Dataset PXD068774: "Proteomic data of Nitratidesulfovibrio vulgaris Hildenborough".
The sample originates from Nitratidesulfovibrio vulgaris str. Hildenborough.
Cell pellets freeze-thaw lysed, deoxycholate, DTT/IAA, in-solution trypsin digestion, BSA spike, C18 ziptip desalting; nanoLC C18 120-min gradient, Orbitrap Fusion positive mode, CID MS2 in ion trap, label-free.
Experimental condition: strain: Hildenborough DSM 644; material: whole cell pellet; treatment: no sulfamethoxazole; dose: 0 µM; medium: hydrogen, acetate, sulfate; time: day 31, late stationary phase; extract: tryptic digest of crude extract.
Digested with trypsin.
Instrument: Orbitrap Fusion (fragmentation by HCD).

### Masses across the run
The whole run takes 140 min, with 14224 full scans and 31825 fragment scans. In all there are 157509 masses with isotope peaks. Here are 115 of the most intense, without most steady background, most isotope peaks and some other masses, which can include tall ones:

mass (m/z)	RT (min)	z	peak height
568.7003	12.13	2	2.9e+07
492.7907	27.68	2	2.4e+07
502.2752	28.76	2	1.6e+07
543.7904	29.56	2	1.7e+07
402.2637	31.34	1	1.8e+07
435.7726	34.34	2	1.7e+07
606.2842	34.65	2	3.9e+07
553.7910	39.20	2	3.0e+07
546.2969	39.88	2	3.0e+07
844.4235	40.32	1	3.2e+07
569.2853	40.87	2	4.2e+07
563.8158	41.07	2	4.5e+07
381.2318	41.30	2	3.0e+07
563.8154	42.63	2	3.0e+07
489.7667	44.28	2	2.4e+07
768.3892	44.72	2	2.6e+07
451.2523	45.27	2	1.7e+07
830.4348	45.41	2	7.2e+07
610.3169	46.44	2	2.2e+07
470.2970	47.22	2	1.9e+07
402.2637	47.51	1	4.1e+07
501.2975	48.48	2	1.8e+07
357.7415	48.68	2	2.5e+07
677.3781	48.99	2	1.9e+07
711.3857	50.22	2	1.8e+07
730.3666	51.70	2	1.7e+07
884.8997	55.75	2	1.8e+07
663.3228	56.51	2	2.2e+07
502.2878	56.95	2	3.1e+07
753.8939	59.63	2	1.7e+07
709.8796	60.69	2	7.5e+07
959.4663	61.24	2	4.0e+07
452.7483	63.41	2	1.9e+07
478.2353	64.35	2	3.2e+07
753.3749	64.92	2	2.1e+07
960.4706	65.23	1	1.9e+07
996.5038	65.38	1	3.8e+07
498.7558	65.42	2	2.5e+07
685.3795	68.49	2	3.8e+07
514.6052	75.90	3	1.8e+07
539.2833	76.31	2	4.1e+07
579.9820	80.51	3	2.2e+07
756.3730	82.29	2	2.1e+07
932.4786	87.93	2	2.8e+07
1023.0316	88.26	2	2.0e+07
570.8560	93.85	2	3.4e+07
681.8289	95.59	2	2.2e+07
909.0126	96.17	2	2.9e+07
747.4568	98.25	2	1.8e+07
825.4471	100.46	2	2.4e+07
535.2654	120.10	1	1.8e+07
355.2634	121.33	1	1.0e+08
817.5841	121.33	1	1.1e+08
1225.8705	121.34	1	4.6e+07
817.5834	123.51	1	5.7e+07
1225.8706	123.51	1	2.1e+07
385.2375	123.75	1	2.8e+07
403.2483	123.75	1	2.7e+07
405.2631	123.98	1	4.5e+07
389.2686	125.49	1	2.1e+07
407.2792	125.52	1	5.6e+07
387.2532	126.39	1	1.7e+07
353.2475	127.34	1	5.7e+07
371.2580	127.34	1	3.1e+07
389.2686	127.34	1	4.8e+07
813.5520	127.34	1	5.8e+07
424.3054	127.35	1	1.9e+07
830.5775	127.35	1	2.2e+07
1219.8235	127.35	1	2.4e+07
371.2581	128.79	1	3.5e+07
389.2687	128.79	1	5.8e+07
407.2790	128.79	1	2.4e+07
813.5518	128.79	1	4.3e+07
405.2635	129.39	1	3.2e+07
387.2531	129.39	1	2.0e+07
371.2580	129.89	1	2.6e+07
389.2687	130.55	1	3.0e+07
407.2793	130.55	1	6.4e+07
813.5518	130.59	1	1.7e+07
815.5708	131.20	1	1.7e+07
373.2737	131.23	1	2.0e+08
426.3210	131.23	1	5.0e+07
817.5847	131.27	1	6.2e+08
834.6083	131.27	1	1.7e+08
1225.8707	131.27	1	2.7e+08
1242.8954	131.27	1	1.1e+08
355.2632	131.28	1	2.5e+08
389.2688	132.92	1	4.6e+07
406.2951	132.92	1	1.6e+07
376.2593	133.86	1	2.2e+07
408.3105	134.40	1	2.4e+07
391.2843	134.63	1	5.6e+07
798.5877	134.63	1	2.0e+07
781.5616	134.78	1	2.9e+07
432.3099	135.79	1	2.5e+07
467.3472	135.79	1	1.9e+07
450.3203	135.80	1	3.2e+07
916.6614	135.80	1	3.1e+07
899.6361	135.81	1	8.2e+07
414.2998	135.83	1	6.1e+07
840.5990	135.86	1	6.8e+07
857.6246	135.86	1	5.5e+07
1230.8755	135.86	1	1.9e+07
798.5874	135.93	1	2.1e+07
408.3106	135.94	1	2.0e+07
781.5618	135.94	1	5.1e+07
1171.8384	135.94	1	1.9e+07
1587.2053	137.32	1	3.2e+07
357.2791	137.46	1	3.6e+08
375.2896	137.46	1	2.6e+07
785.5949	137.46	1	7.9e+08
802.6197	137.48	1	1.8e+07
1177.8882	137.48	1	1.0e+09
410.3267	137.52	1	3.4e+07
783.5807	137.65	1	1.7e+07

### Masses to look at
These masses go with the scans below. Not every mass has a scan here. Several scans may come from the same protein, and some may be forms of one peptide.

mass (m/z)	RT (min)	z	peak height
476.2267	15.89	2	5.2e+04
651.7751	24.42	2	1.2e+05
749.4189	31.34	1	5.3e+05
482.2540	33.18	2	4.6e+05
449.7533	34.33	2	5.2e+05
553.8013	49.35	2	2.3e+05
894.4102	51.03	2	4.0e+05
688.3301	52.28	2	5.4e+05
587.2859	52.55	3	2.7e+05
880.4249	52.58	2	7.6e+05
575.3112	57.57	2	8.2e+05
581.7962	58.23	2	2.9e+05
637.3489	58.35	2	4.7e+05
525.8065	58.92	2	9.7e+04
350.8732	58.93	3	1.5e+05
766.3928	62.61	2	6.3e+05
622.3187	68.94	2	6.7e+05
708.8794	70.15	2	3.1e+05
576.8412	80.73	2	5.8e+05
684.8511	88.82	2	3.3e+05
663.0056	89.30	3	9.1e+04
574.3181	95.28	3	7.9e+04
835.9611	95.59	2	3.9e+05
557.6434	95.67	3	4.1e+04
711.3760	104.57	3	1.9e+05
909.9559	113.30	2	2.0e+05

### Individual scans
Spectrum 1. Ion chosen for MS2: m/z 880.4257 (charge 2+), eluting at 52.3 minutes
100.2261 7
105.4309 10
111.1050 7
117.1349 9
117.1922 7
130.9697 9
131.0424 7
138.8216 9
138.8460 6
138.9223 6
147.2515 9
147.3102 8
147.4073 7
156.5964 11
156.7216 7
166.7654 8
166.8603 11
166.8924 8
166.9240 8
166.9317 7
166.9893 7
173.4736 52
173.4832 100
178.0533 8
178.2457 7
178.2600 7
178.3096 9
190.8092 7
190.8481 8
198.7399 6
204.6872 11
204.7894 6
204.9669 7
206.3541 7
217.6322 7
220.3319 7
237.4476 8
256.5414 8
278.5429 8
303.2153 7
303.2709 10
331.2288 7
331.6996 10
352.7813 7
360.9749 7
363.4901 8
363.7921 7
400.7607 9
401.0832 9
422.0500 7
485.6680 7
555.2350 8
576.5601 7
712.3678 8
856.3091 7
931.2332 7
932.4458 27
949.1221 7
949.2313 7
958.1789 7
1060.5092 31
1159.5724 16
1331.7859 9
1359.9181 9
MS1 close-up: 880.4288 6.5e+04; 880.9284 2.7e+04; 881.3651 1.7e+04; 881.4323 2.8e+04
Marked peaks: y10 = 932.4458, y11 = 1060.5092, y12 = 1159.5724
Match: TLADEAVQGSGLGEDAAR [60%]; alternatively something else [40%]
Protein: Rhodanese-like domain protein (DVU_3037, Q726R9), if the peptide is right

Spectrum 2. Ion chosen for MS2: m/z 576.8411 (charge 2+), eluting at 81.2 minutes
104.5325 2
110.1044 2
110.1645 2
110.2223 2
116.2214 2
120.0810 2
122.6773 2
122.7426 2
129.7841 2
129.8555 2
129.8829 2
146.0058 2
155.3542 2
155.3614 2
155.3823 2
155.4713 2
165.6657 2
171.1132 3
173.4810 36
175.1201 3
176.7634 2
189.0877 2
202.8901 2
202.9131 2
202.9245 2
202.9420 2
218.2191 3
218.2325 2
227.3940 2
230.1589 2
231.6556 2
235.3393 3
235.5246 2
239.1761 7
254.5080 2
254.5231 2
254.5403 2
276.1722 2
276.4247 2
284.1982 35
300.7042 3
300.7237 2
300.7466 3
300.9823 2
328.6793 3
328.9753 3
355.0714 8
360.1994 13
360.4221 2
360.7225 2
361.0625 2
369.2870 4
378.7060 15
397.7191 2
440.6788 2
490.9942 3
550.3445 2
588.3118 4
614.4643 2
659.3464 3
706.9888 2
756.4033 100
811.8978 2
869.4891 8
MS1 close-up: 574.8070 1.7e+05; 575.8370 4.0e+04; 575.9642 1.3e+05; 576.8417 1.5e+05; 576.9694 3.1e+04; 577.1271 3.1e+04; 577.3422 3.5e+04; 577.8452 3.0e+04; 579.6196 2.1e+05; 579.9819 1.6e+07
Marked peaks: b2 = 171.1132, y1 = 175.1201, b3 = 284.1982, y3 = 360.1994, y7^2 = 378.7060, y5 = 588.3118, y6 = 659.3464, y7 = 756.4033, y8 = 869.4891
Match: LGLLPALDGQR [99%]
Protein: Phosphoribosylformylglycinamidine synthase I (purQ, Q72BL3)

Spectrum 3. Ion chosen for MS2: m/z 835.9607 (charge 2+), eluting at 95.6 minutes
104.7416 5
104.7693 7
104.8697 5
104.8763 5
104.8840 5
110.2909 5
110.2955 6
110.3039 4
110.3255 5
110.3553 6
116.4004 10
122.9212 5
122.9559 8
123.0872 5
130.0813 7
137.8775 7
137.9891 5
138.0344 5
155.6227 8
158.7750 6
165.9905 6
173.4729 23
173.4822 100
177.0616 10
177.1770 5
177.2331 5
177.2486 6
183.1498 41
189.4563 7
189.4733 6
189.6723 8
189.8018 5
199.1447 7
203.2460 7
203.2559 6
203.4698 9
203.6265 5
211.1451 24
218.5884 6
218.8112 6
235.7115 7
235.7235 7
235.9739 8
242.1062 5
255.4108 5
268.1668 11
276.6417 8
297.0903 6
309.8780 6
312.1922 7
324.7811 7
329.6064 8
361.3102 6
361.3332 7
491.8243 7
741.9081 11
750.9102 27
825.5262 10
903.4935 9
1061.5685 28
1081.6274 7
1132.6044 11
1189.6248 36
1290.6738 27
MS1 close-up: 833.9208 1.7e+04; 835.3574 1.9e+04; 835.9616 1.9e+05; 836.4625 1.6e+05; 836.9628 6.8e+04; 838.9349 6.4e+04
Marked peaks: b3 = 268.1668, internal PLT = 312.1922, y15-H2O^2 = 741.9081, y15^2 = 750.9102, y8 = 903.4935, y10 = 1061.5685, y11 = 1132.6044, y12 = 1189.6248, y13 = 1290.6738
Match: GLPLTGAGTLMVQGDLK [90%]
Protein: Homocysteine biosynthesis enzyme sulfur-incorporation domain-containing protein (DVU_2938, Q727B7)

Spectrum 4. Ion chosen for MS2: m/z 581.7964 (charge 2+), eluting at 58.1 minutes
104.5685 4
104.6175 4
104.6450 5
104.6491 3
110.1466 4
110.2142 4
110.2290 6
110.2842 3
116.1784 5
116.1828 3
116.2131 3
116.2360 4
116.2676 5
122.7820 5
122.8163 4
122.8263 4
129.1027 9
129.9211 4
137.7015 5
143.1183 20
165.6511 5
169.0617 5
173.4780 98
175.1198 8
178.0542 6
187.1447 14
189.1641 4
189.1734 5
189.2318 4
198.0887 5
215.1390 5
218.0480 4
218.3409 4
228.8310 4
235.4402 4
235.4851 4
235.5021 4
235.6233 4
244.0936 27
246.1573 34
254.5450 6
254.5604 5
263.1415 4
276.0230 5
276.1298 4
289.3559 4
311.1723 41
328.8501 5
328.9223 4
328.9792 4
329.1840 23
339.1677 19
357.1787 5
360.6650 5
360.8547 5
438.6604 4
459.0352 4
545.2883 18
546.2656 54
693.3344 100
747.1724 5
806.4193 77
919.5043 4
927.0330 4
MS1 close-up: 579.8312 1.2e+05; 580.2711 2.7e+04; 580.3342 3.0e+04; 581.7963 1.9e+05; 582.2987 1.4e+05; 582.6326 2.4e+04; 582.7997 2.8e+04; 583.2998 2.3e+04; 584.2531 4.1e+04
Marked peaks: b2-H2O = 169.0617, y1 = 175.1198, b3 = 244.0936, y2 = 246.1573, a4 = 329.1840, b4-H2O = 339.1677, b4 = 357.1787, y5 = 546.2656, y6 = 693.3344, y7 = 806.4193, y8 = 919.5043
Match: EGGILFGQDAR [99%]
Protein: Dihydroorotate dehydrogenase (pyrD, Q725V9)

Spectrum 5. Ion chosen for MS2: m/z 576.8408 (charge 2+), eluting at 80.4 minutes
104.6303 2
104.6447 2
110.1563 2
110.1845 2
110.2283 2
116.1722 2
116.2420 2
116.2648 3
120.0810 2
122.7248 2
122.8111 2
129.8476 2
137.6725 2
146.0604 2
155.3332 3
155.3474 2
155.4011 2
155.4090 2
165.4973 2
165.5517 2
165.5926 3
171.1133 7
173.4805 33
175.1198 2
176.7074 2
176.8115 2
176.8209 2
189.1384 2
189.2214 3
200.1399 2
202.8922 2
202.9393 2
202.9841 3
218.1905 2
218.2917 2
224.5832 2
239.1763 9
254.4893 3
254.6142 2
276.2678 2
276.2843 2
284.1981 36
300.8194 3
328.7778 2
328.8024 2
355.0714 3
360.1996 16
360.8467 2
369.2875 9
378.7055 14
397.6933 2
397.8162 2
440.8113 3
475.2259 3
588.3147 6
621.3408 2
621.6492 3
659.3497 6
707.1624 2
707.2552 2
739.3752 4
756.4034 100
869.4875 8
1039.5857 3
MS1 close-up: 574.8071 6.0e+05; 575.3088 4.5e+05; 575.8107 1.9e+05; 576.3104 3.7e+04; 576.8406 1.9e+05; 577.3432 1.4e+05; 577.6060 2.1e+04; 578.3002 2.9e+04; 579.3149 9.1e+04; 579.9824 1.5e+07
The same precursor as scan 2. Shared peaks include scan 2's b3, y1, y3, y5, y6, y7, y7^2 and y8.
Marked peaks: b2 = 171.1133, y1 = 175.1198, b3 = 284.1981, y3 = 360.1996, y7^2 = 378.7055, y4 = 475.2259, y5 = 588.3147, y6 = 659.3497, y7-NH3 = 739.3752, y7 = 756.4034, y8 = 869.4875, y10 = 1039.5857
Match: LGLLPALDGQR [99%]
Protein: Phosphoribosylformylglycinamidine synthase I (purQ, Q72BL3)

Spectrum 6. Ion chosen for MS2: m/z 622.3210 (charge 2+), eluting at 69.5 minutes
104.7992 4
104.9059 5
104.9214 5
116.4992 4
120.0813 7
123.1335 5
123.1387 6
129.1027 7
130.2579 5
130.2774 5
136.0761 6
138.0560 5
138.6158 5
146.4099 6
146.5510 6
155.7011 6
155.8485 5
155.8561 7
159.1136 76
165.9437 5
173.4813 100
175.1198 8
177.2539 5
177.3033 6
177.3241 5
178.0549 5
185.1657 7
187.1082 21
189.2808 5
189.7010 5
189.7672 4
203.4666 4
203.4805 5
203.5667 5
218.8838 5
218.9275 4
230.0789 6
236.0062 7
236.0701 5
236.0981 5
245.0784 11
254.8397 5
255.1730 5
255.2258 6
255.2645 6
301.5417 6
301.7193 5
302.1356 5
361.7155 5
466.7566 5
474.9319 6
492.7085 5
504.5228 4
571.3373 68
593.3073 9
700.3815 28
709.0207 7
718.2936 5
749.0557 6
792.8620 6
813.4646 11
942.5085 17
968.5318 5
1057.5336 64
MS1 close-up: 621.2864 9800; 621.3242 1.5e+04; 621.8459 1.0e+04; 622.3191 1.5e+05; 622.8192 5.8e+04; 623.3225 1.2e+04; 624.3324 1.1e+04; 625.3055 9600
Marked peaks: a2 = 159.1136, y1 = 175.1198, b2 = 187.1082, internal DE = 245.0784, b3 = 302.1356, y4 = 571.3373, y5 = 700.3815, y6 = 813.4646, y7 = 942.5085, y8 = 1057.5336
Match: SVDELEPWIR [99%]
Protein: Rhodanese-like domain protein (DVU_3037, Q726R9)

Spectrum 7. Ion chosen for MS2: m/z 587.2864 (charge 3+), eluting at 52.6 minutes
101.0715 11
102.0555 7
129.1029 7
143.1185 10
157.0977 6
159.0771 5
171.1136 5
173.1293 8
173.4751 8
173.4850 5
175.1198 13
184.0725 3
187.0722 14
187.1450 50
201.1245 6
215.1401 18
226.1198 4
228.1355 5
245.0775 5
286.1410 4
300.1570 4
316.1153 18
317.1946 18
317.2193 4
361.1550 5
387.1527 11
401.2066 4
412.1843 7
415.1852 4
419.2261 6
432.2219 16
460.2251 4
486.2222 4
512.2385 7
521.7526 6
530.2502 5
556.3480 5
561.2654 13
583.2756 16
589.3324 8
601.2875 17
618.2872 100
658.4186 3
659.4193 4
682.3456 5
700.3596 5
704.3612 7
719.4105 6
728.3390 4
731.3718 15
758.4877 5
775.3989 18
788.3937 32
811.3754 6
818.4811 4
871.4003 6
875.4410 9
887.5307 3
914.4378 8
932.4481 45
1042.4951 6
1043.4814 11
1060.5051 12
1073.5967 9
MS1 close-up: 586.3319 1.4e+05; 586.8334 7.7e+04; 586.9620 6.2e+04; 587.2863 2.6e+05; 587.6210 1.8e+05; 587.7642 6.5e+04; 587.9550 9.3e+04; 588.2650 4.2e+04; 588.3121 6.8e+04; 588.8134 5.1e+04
Marked peaks: Imm-Q = 101.0715, Imm-E = 102.0555, internal AV-CO = 143.1185, internal AD-CO = 159.0771, internal AV = 171.1136, y1 = 175.1198, internal AD = 187.0722, a2 = 187.1450, b2 = 215.1401, internal VQ = 228.1355, internal DE = 245.0775, internal LAD = 300.1570, internal ADE = 316.1153, y3 = 317.1946, internal ADEA = 387.1527, b4 = 401.2066, y4 = 432.2219, b5-H2O = 512.2385, y11-H2O^2 = 521.7526, b5 = 530.2502, y5 = 561.2654, b6-H2O = 583.2756, b6 = 601.2875, y6 = 618.2872, b7-H2O = 682.3456, b7 = 700.3596, y7 = 731.3718, y8 = 788.3937, y10-H2O = 914.4378, y10 = 932.4481, y11-H2O = 1042.4951, y11-NH3 = 1043.4814, y11 = 1060.5051
Match: TLADEAVQGSGLGEDAAR [99%]
Protein: Rhodanese-like domain protein (DVU_3037, Q726R9)
Probably co-isolated: VGEEVEIVGIK (2+, m/z 586.33): b2 = 157.0977, b3 = 286.1410, y3 = 317.2193, b4 = 415.1852, y6 = 658.4186

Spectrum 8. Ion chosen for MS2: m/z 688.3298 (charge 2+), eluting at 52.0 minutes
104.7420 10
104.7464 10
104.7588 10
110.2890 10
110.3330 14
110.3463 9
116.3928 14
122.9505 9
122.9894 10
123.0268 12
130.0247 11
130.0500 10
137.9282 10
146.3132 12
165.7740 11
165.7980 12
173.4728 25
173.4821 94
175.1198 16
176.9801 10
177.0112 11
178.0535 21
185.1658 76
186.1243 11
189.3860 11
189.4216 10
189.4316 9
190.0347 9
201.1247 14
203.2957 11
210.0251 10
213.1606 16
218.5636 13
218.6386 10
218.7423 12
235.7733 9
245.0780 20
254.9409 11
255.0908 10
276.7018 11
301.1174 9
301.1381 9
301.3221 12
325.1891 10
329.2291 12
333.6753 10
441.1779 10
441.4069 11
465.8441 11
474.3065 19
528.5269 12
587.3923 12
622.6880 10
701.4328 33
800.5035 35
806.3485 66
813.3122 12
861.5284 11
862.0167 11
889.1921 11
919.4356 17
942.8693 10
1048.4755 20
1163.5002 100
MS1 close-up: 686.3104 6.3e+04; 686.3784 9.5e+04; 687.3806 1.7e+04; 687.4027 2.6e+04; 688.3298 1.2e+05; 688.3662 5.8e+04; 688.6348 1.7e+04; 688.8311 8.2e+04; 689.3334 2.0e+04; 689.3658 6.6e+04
Marked peaks: y1 = 175.1198, a2 = 185.1658, b2 = 213.1606, y6 = 806.3485, y7 = 919.4356, y8 = 1048.4755, y9 = 1163.5002
Match: LVDELNELC[Carbamidomethyl]DR [99%]
Protein: Dihydroorotate dehydrogenase (pyrD, Q725V9)
Probably co-isolated: EVAEM[Oxidation]VNIISVR (2+, m/z 688.37): y4 = 474.3065, y5 = 587.3923, y6 = 701.4328, y7 = 800.5035

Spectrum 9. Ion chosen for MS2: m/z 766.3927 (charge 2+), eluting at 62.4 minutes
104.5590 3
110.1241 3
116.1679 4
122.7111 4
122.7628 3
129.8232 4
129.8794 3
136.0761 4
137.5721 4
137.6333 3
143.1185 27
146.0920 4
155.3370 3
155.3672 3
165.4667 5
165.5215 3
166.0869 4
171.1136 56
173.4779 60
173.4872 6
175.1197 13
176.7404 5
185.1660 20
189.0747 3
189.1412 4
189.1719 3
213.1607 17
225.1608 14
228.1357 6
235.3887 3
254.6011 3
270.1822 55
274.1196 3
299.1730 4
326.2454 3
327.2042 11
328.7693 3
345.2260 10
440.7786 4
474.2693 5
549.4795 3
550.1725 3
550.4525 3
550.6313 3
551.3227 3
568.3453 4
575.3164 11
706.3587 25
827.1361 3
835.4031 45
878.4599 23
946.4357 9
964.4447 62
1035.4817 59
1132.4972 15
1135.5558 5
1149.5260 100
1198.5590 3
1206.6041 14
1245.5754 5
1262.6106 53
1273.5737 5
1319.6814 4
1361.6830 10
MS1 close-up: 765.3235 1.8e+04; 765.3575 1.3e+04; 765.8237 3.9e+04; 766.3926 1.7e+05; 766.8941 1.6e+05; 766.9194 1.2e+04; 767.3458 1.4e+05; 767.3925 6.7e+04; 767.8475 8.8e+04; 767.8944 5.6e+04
Marked peaks: a2 = 143.1185, b2 = 171.1136, y1 = 175.1197, internal LN = 228.1357, b3 = 270.1822, internal LNA = 299.1730, internal VLN = 327.2042, y3 = 345.2260, y4 = 474.2693, b6-NH3 = 551.3227, b6 = 568.3453, y5 = 575.3164, y6 = 706.3587, y7 = 835.4031, y8-H2O = 946.4357, y8 = 964.4447, y9 = 1035.4817, y10-NH3 = 1132.4972, y10 = 1149.5260, y11-NH3 = 1245.5754, y11 = 1262.6106, y12 = 1361.6830
Match: AVVLNAEEMTEAVR [99%]
Protein: Homocysteine biosynthesis enzyme sulfur-incorporation domain-containing protein (DVU_2938, Q727B7)
Probably co-isolated: VIIAQEPC[Carbamidomethyl]VLYAR (2+, m/z 766.42): b2 = 213.1607, b3 = 326.2454, y7 = 878.4599, y9 = 1135.5558, y10 = 1206.6041, y11 = 1319.6814

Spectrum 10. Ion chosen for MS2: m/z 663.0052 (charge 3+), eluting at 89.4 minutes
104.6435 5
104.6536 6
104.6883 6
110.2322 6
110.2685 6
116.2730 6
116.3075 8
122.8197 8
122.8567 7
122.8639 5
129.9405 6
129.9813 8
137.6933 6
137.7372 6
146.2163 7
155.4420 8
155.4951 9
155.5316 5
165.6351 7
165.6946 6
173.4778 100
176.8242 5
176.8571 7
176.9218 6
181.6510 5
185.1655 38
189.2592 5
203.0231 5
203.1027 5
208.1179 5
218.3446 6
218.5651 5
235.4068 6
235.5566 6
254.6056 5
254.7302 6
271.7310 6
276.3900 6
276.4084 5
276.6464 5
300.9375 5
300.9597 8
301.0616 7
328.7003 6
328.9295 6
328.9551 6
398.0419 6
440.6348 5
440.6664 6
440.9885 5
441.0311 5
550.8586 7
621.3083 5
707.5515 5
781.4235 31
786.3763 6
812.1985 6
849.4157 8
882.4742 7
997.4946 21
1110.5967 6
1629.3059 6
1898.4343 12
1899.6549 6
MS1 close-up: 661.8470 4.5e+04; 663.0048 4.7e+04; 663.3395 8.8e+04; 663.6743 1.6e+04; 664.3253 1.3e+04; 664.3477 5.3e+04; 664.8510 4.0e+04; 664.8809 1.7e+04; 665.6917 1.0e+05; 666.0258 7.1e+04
Marked peaks: a2 = 185.1655, y7 = 781.4235, y14-NH3^2 = 786.3763, y8 = 882.4742, y9 = 997.4946, y10 = 1110.5967
Match: VLSVSFDELDTPELASHK [60%]; alternatively something else [40%]
Protein: SCO family protein (DVU_1816, Q72B22), if the peptide is right

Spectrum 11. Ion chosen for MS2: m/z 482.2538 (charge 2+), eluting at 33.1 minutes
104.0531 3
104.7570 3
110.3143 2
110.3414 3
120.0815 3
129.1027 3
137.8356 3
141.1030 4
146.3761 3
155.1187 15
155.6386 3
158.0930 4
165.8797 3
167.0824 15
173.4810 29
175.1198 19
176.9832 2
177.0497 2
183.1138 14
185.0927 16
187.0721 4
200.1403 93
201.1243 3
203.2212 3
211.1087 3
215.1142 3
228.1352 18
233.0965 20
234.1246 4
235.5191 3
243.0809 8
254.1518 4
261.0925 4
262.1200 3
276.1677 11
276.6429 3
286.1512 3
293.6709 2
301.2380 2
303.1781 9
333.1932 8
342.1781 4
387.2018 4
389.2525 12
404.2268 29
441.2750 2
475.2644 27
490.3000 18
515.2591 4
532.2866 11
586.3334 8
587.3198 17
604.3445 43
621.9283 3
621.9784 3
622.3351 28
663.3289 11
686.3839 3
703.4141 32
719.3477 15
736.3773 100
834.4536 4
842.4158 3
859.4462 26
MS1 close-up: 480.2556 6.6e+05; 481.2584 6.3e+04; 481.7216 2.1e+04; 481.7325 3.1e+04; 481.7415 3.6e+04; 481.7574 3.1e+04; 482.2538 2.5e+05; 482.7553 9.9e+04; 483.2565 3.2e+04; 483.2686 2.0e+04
Marked peaks: Imm-F = 120.0815, y1-NH3 = 158.0930, y1 = 175.1198, a2 = 200.1403, b2-NH3 = 211.1087, y2-NH3 = 215.1142, b2 = 228.1352, internal NF-CO = 234.1246, internal NF = 262.1200, y3-NH3 = 286.1512, y3 = 303.1781, b3 = 342.1781, y4-NH3 = 387.2018, y4 = 404.2268, y5 = 475.2644, y6 = 622.3351, y7-NH3 = 719.3477, y7 = 736.3773
Match: NINFATAGR [99%]
Protein: Homocysteine biosynthesis enzyme sulfur-incorporation domain-containing protein (DVU_2938, Q727B7)

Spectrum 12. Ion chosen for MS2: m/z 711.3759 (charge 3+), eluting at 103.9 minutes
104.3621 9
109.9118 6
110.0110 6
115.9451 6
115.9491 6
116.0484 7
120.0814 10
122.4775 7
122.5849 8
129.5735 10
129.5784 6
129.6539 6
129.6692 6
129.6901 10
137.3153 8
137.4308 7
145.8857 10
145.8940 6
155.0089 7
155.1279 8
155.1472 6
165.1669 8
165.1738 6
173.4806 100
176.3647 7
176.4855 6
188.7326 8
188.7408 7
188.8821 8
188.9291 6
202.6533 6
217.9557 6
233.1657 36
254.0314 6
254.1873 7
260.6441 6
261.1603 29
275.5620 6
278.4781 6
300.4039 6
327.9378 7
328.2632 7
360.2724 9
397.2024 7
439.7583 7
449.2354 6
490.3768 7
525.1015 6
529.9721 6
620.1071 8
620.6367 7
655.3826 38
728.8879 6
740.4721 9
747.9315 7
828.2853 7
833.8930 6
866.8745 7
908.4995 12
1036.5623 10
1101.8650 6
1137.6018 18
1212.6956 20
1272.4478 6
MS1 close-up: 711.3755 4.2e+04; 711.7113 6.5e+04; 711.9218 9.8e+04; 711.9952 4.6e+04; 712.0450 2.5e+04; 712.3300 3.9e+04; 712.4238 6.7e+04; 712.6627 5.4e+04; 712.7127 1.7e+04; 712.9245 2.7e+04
Marked peaks: Imm-F = 120.0814, y2^2 = 122.5849, a2 = 233.1657, b2 = 261.1603, y15^2 = 728.8879, y9 = 908.4995, y11 = 1036.5623, y12 = 1137.6018
Match: IFLGGSTGYVTGAGTQHVAAPK [90%]
Protein: Homocysteine biosynthesis enzyme sulfur-incorporation domain-containing protein (DVU_2938, Q727B7)

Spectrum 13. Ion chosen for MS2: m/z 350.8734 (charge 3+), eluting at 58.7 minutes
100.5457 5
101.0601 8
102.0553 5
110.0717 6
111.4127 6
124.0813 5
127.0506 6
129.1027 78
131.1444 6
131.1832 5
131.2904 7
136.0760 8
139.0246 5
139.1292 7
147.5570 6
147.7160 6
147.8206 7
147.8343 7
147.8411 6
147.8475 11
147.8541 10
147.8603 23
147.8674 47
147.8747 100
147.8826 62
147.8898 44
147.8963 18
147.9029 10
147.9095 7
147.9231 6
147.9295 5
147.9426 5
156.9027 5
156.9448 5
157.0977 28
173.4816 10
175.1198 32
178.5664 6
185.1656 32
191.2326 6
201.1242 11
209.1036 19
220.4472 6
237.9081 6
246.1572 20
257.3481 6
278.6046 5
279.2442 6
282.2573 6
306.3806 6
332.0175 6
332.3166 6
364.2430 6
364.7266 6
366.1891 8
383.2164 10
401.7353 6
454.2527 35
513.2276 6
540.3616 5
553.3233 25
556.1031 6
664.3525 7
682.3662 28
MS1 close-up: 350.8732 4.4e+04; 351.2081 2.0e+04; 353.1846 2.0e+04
Marked peaks: Imm-E = 102.0553, Imm-H = 110.0717, y1 = 175.1198, a2 = 185.1656, y2 = 246.1572, y3-NH3 = 366.1891, y3 = 383.2164, y4 = 454.2527, y5 = 553.3233, y6-H2O = 664.3525, y6 = 682.3662
Match: LVGVEVAHAR [99%]
Protein: Rhodanese-like domain protein (DVU_3037, Q726R9)

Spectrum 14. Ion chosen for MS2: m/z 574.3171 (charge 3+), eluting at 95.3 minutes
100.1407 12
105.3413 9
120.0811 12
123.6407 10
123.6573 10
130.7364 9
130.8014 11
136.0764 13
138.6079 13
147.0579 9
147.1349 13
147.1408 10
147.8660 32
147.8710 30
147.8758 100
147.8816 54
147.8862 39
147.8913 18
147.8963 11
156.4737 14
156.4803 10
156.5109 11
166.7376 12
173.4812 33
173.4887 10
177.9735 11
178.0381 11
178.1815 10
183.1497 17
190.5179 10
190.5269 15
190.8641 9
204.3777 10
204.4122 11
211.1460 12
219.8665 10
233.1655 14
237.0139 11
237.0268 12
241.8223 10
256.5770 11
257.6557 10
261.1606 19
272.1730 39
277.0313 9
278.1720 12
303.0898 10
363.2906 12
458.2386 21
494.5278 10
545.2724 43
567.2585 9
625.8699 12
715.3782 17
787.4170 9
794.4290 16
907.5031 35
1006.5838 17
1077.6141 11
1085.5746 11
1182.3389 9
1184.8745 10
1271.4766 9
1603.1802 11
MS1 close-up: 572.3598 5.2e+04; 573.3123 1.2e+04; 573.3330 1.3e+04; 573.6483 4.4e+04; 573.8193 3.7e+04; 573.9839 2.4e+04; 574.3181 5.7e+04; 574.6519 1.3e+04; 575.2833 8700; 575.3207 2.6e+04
Marked peaks: Imm-F = 120.0811, y4 = 458.2386, y5 = 545.2724, y7 = 715.3782, b7 = 794.4290, b8 = 907.5031, b9 = 1006.5838, b10 = 1077.6141
Match: DFVHPVVLVAVSPEGR [90%]
Protein: SCO family protein (DVU_1816, Q72B22)

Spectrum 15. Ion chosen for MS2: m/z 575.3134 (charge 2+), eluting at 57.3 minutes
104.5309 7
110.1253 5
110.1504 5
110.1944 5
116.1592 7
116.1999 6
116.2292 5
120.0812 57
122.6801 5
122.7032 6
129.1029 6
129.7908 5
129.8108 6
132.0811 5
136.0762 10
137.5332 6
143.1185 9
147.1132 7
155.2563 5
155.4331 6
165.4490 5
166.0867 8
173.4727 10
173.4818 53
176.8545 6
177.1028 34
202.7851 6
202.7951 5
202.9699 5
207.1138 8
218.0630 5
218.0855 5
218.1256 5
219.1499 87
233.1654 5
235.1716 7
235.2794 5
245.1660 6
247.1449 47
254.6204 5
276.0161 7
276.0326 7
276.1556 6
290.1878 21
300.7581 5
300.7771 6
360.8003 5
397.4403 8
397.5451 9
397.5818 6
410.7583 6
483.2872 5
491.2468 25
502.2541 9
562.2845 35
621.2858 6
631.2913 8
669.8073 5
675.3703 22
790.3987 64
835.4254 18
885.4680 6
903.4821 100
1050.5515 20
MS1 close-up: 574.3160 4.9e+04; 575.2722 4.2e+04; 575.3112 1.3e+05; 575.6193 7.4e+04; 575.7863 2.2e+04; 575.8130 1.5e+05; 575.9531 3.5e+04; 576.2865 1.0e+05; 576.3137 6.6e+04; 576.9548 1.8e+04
Marked peaks: Imm-F = 120.0812, y1-H2O = 129.1029, y1 = 147.1132, a2 = 219.1499, b2 = 247.1449, y2 = 276.1556, y4 = 491.2468, y5 = 562.2845, y6 = 675.3703, y7 = 790.3987, y8-H2O = 885.4680, y8 = 903.4821, y9 = 1050.5515
Match: VFLDLASQEK [99%]
Protein: Rhodanese-like domain protein (DVU_3037, Q726R9)

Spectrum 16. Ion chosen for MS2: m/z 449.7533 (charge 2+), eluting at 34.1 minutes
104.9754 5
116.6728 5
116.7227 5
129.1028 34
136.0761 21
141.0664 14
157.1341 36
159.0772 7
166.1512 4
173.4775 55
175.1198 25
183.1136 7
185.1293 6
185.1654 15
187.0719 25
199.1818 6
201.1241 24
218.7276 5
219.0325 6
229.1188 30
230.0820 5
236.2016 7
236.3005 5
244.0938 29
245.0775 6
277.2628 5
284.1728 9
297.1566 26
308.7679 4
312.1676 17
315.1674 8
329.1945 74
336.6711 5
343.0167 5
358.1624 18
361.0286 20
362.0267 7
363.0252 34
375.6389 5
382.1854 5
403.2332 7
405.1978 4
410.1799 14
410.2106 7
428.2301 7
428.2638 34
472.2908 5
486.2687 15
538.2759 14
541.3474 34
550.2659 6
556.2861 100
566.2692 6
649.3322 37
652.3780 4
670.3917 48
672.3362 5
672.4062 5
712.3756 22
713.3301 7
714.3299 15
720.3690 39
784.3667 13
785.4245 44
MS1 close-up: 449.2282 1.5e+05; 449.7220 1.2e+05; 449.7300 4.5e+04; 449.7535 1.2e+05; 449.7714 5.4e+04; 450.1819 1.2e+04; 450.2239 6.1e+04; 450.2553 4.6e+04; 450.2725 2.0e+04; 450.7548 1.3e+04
Marked peaks: y1 = 175.1198, a2 = 201.1241, b2 = 229.1188, y3-NH3 = 312.1676, y3 = 329.1945, b3 = 358.1624, y4 = 428.2638, y5 = 541.3474, y6-H2O = 652.3780, y6 = 670.3917, y7 = 785.4245
Match: LDELVPGR [99%]
Protein: Rhodanese-like domain protein (DVU_3037, Q726R9)

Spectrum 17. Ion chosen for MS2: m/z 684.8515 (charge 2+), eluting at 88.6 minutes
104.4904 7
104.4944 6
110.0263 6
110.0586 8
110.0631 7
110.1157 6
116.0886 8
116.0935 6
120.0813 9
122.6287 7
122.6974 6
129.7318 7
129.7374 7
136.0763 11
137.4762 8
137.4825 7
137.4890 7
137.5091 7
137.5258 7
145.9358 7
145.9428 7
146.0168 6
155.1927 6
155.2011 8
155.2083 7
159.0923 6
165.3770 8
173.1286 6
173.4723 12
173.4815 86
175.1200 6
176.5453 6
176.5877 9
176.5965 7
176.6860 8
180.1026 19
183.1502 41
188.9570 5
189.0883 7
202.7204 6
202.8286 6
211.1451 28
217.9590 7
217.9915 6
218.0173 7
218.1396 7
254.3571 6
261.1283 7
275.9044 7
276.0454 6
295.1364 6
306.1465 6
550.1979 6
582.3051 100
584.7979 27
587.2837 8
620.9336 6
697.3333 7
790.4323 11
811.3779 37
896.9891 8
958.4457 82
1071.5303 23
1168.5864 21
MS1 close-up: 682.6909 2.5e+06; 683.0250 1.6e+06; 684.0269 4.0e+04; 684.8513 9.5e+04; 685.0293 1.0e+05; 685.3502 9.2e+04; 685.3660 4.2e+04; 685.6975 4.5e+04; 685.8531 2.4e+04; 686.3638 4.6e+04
Marked peaks: Imm-F = 120.0813, Imm-Y = 136.0763, a2 = 173.1286, y1 = 175.1200, y4 = 582.3051, y9^2 = 584.7979, internal PLFND = 587.2837, y5 = 697.3333, y6 = 811.3779, y7 = 958.4457, y8 = 1071.5303, y9 = 1168.5864
Match: LSPLFNDPYFR [99%]
Protein: Homocysteine biosynthesis enzyme sulfur-incorporation domain-containing protein (DVU_2938, Q727B7)

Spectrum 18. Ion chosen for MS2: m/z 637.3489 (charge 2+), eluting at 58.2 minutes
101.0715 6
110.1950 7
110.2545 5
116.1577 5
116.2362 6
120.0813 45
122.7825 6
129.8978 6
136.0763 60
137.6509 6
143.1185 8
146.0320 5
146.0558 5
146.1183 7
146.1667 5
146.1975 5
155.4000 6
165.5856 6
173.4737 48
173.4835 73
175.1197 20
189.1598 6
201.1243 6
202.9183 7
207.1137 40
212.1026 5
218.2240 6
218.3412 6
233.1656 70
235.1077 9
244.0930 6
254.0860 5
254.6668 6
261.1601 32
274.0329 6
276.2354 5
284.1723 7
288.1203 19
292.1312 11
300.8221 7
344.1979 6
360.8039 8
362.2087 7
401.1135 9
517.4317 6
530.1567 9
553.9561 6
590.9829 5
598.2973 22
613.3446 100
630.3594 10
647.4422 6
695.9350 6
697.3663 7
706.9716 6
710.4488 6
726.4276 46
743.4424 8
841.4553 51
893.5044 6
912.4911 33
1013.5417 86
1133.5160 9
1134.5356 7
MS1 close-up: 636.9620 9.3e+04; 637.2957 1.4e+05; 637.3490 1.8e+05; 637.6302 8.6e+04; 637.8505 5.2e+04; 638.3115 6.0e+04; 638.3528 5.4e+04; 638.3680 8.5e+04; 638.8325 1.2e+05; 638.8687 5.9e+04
Marked peaks: Imm-Q = 101.0715, Imm-F = 120.0813, y1 = 175.1197, internal PN = 212.1026, a2 = 233.1656, b2 = 261.1601, internal TAD = 288.1203, b3-H2O = 344.1979, b3 = 362.2087, y5 = 613.3446, y6 = 726.4276, y7 = 841.4553, y8 = 912.4911, y9 = 1013.5417
Match: FLTADLPNVQR [99%]
Protein: SCO family protein (DVU_1816, Q72B22)

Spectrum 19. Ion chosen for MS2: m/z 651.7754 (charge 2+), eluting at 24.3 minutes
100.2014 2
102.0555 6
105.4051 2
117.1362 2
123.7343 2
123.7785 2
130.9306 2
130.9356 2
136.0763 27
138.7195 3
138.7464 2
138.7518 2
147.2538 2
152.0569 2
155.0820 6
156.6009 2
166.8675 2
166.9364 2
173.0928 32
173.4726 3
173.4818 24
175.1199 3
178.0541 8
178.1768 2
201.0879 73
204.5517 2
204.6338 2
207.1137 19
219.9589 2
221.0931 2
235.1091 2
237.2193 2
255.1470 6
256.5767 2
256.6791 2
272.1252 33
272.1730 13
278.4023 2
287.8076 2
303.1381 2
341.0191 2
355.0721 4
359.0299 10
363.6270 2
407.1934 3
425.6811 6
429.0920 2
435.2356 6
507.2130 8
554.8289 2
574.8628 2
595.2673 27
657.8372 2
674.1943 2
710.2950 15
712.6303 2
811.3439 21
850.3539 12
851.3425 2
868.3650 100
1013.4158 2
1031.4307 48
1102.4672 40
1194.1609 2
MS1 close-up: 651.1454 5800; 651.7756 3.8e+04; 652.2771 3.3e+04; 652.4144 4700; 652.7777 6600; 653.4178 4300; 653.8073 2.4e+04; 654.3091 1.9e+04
Marked peaks: Imm-E = 102.0555, Imm-Y = 136.0763, a2 = 173.0928, y1 = 175.1199, b2 = 201.0879, internal AY-CO = 207.1137, internal YG = 221.0931, internal AY = 235.1091, y2-NH3 = 255.1470, b3 = 272.1252, y2 = 272.1730, y7-H2O^2 = 425.6811, y3 = 435.2356, y8-H2O^2 = 507.2130, y4 = 595.2673, y5 = 710.2950, y6 = 811.3439, y7-H2O = 850.3539, y7-NH3 = 851.3425, y7 = 868.3650, y8-H2O = 1013.4158, y8 = 1031.4307, y9 = 1102.4672
Match: AEAYGTDC[Carbamidomethyl]YPR [99%]
Protein: Homocysteine biosynthesis enzyme sulfur-incorporation domain-containing protein (DVU_2938, Q727B7)

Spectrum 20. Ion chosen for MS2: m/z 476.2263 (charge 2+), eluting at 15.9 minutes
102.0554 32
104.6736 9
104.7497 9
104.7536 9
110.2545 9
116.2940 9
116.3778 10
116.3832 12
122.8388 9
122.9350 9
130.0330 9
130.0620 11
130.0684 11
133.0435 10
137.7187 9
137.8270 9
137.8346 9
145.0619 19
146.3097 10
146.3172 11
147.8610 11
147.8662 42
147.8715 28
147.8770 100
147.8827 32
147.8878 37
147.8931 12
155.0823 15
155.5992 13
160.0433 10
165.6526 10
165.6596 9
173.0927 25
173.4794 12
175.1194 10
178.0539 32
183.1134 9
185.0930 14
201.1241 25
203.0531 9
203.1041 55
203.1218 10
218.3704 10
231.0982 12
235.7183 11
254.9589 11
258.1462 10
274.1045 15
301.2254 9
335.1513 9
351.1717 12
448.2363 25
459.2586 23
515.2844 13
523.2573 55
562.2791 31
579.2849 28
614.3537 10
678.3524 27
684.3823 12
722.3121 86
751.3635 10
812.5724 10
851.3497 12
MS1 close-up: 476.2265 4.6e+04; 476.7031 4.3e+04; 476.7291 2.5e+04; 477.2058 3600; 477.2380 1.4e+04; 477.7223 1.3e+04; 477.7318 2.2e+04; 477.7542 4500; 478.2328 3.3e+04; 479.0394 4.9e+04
Marked peaks: Imm-E = 102.0554, b2 = 145.0619, b3 = 274.1045, y3 = 351.1717, y5-CH4SO = 515.2844, y5 = 579.2849, y6-CH4SO = 614.3537, y6 = 678.3524
Match: SGEVEVM[Oxidation]GK [90%]
Protein: Homocysteine biosynthesis enzyme sulfur-incorporation domain-containing protein (DVU_2938, Q727B7)

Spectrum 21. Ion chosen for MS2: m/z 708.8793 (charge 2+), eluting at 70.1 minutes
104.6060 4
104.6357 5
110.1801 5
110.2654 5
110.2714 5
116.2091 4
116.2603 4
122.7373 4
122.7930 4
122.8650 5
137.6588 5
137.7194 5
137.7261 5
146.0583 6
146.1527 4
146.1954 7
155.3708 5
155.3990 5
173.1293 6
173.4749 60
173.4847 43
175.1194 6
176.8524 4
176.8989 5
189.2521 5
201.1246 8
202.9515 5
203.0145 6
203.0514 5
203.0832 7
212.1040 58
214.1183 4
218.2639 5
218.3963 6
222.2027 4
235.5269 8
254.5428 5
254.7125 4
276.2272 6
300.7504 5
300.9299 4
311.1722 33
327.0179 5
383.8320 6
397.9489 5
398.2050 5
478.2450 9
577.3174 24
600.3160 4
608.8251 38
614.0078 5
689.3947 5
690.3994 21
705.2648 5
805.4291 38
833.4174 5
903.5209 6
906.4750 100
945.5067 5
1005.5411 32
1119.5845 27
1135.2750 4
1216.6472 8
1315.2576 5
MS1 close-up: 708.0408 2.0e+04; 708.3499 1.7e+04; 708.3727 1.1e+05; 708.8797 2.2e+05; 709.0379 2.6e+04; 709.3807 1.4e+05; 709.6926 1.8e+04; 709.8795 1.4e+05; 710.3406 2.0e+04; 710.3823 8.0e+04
Marked peaks: a2 = 173.1293, y1 = 175.1194, b2 = 201.1246, internal PN = 212.1040, internal NV = 214.1183, internal PNV = 311.1722, internal SPNV = 398.2050, y4 = 478.2450, y5 = 577.3174, y11-NH3^2 = 600.3160, y11^2 = 608.8251, y6 = 690.3994, y7 = 805.4291, y8 = 906.4750, y9 = 1005.5411, y10 = 1119.5845, y11 = 1216.6472
Match: LSPNVTDIVTMAR [99%]
Protein: Dihydroorotate dehydrogenase (pyrD, Q725V9)

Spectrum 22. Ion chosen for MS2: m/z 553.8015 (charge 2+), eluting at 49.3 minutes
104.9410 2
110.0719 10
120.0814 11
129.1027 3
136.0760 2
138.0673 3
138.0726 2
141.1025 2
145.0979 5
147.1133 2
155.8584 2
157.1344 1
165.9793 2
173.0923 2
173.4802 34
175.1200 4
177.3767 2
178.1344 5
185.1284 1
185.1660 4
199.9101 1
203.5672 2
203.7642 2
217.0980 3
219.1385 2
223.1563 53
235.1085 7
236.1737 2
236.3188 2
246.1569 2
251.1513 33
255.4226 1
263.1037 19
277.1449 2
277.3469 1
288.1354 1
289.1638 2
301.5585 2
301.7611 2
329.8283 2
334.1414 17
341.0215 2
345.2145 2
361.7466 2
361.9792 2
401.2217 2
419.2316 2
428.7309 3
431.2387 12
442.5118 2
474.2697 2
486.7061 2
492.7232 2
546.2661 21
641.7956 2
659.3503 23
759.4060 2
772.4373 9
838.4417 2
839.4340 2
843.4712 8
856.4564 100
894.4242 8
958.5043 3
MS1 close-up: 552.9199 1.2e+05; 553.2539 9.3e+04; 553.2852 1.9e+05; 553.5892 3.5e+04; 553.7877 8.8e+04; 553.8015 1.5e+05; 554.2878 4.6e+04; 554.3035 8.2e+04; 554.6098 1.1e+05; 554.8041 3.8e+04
Marked peaks: Imm-H = 110.0719, y1 = 175.1200, a2 = 223.1563, y2 = 246.1569, b2 = 251.1513, y8^2 = 428.7309, y4 = 474.2697, y7 = 759.4060, y8-H2O = 838.4417, y8-NH3 = 839.4340, y8 = 856.4564
Match: HIPVGEVEAR [98%]
Protein: Rhodanese-like domain protein (DVU_3037, Q726R9)
Probably co-isolated: FDALIDAANR (2+, m/z 553.29): b2 = 263.1037, y2 = 289.1638, b3 = 334.1414, y4 = 431.2387, y5 = 546.2661, y6 = 659.3503, y7 = 772.4373, y8 = 843.4712, y9 = 958.5043

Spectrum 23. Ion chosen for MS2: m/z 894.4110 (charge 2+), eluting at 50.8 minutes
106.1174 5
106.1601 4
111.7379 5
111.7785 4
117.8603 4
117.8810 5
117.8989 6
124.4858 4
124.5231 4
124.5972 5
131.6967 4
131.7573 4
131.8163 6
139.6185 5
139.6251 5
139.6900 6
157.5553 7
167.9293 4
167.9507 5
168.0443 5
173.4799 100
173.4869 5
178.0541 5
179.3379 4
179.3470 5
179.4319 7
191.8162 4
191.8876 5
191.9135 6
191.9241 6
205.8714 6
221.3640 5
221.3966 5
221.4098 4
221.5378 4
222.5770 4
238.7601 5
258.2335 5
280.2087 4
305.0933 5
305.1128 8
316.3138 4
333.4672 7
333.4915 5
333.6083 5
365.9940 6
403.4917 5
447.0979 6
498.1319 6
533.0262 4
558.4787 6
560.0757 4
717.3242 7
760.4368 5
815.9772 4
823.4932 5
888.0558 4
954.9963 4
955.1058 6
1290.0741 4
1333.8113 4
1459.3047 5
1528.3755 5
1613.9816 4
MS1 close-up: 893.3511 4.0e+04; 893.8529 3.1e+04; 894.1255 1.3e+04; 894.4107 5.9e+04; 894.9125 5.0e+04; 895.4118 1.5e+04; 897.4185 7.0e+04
Marked peaks: y7 = 760.4368
Match: NC[Carbamidomethyl]YQNYNAAVNLTSR [60%]; alternatively something else [40%]
Protein: Homocysteine biosynthesis enzyme sulfur-incorporation domain-containing protein (DVU_2938, Q727B7), if the peptide is right

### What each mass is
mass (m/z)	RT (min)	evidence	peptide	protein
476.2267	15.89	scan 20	SGEVEVM[Oxidation]GK	Homocysteine biosynthesis enzyme sulfur-incorporation domain-containing protein (Q727B7)
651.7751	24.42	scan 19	AEAYGTDC[Carbamidomethyl]YPR	Homocysteine biosynthesis enzyme sulfur-incorporation domain-containing protein (Q727B7)
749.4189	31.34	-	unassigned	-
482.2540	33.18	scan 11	NINFATAGR	Homocysteine biosynthesis enzyme sulfur-incorporation domain-containing protein (Q727B7)
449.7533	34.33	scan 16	LDELVPGR	Rhodanese-like domain protein (Q726R9)
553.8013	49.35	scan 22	HIPVGEVEAR	Rhodanese-like domain protein (Q726R9)
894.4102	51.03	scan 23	NC[Carbamidomethyl]YQNYNAAVNLTSR (uncertain)	Homocysteine biosynthesis enzyme sulfur-incorporation domain-containing protein (Q727B7), if the peptide is right
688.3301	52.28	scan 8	LVDELNELC[Carbamidomethyl]DR	pyrD
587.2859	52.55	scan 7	TLADEAVQGSGLGEDAAR	Rhodanese-like domain protein (Q726R9)
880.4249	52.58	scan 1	TLADEAVQGSGLGEDAAR (uncertain)	Rhodanese-like domain protein (Q726R9), if the peptide is right
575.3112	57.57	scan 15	VFLDLASQEK	Rhodanese-like domain protein (Q726R9)
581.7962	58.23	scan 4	EGGILFGQDAR	pyrD
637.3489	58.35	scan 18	FLTADLPNVQR	SCO family protein (Q72B22)
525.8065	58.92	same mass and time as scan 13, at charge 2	LVGVEVAHAR	Rhodanese-like domain protein (Q726R9)
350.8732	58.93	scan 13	LVGVEVAHAR	Rhodanese-like domain protein (Q726R9)
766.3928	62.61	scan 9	AVVLNAEEMTEAVR	Homocysteine biosynthesis enzyme sulfur-incorporation domain-containing protein (Q727B7)
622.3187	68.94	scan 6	SVDELEPWIR	Rhodanese-like domain protein (Q726R9)
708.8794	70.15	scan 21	LSPNVTDIVTMAR	pyrD
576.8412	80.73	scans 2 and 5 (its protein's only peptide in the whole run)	LGLLPALDGQR	purQ (rests on one peptide)
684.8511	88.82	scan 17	LSPLFNDPYFR	Homocysteine biosynthesis enzyme sulfur-incorporation domain-containing protein (Q727B7)
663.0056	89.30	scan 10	VLSVSFDELDTPELASHK (uncertain)	SCO family protein (Q72B22), if the peptide is right
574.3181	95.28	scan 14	DFVHPVVLVAVSPEGR	SCO family protein (Q72B22)
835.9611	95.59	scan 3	GLPLTGAGTLMVQGDLK	Homocysteine biosynthesis enzyme sulfur-incorporation domain-containing protein (Q727B7)
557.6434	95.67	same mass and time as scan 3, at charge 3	GLPLTGAGTLMVQGDLK	Homocysteine biosynthesis enzyme sulfur-incorporation domain-containing protein (Q727B7)
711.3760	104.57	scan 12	IFLGGSTGYVTGAGTQHVAAPK	Homocysteine biosynthesis enzyme sulfur-incorporation domain-containing protein (Q727B7)
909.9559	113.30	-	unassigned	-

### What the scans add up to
- Scans 3, 9, 11, 12, 17, 19 and 20: 7 peptides of Homocysteine biosynthesis enzyme sulfur-incorporation domain-containing protein (DVU_2938, Q727B7). These scans cover residues 22-35, 137-147, 198-217, 225-246, 251-267 and 341-349 of its 390 residues. Scan 23 may belong here too.
- Scans 4, 8 and 21: 3 peptides of Dihydroorotate dehydrogenase (pyrD, Q725V9). These scans cover residues 138-148, 170-182 and 282-292 of its 307 residues.
- Scans 6, 7, 13, 15, 16 and 22: 6 peptides of Rhodanese-like domain protein (DVU_3037, Q726R9). These scans cover residues 46-63, 159-168, 205-214 and 241-268 of its 290 residues. Scan 1 may belong here too.
- Scans 14 and 18: 2 peptides of SCO family protein (DVU_1816, Q72B22). These scans cover residues 132-142 and 157-172 of its 251 residues. Scan 10 may belong here too.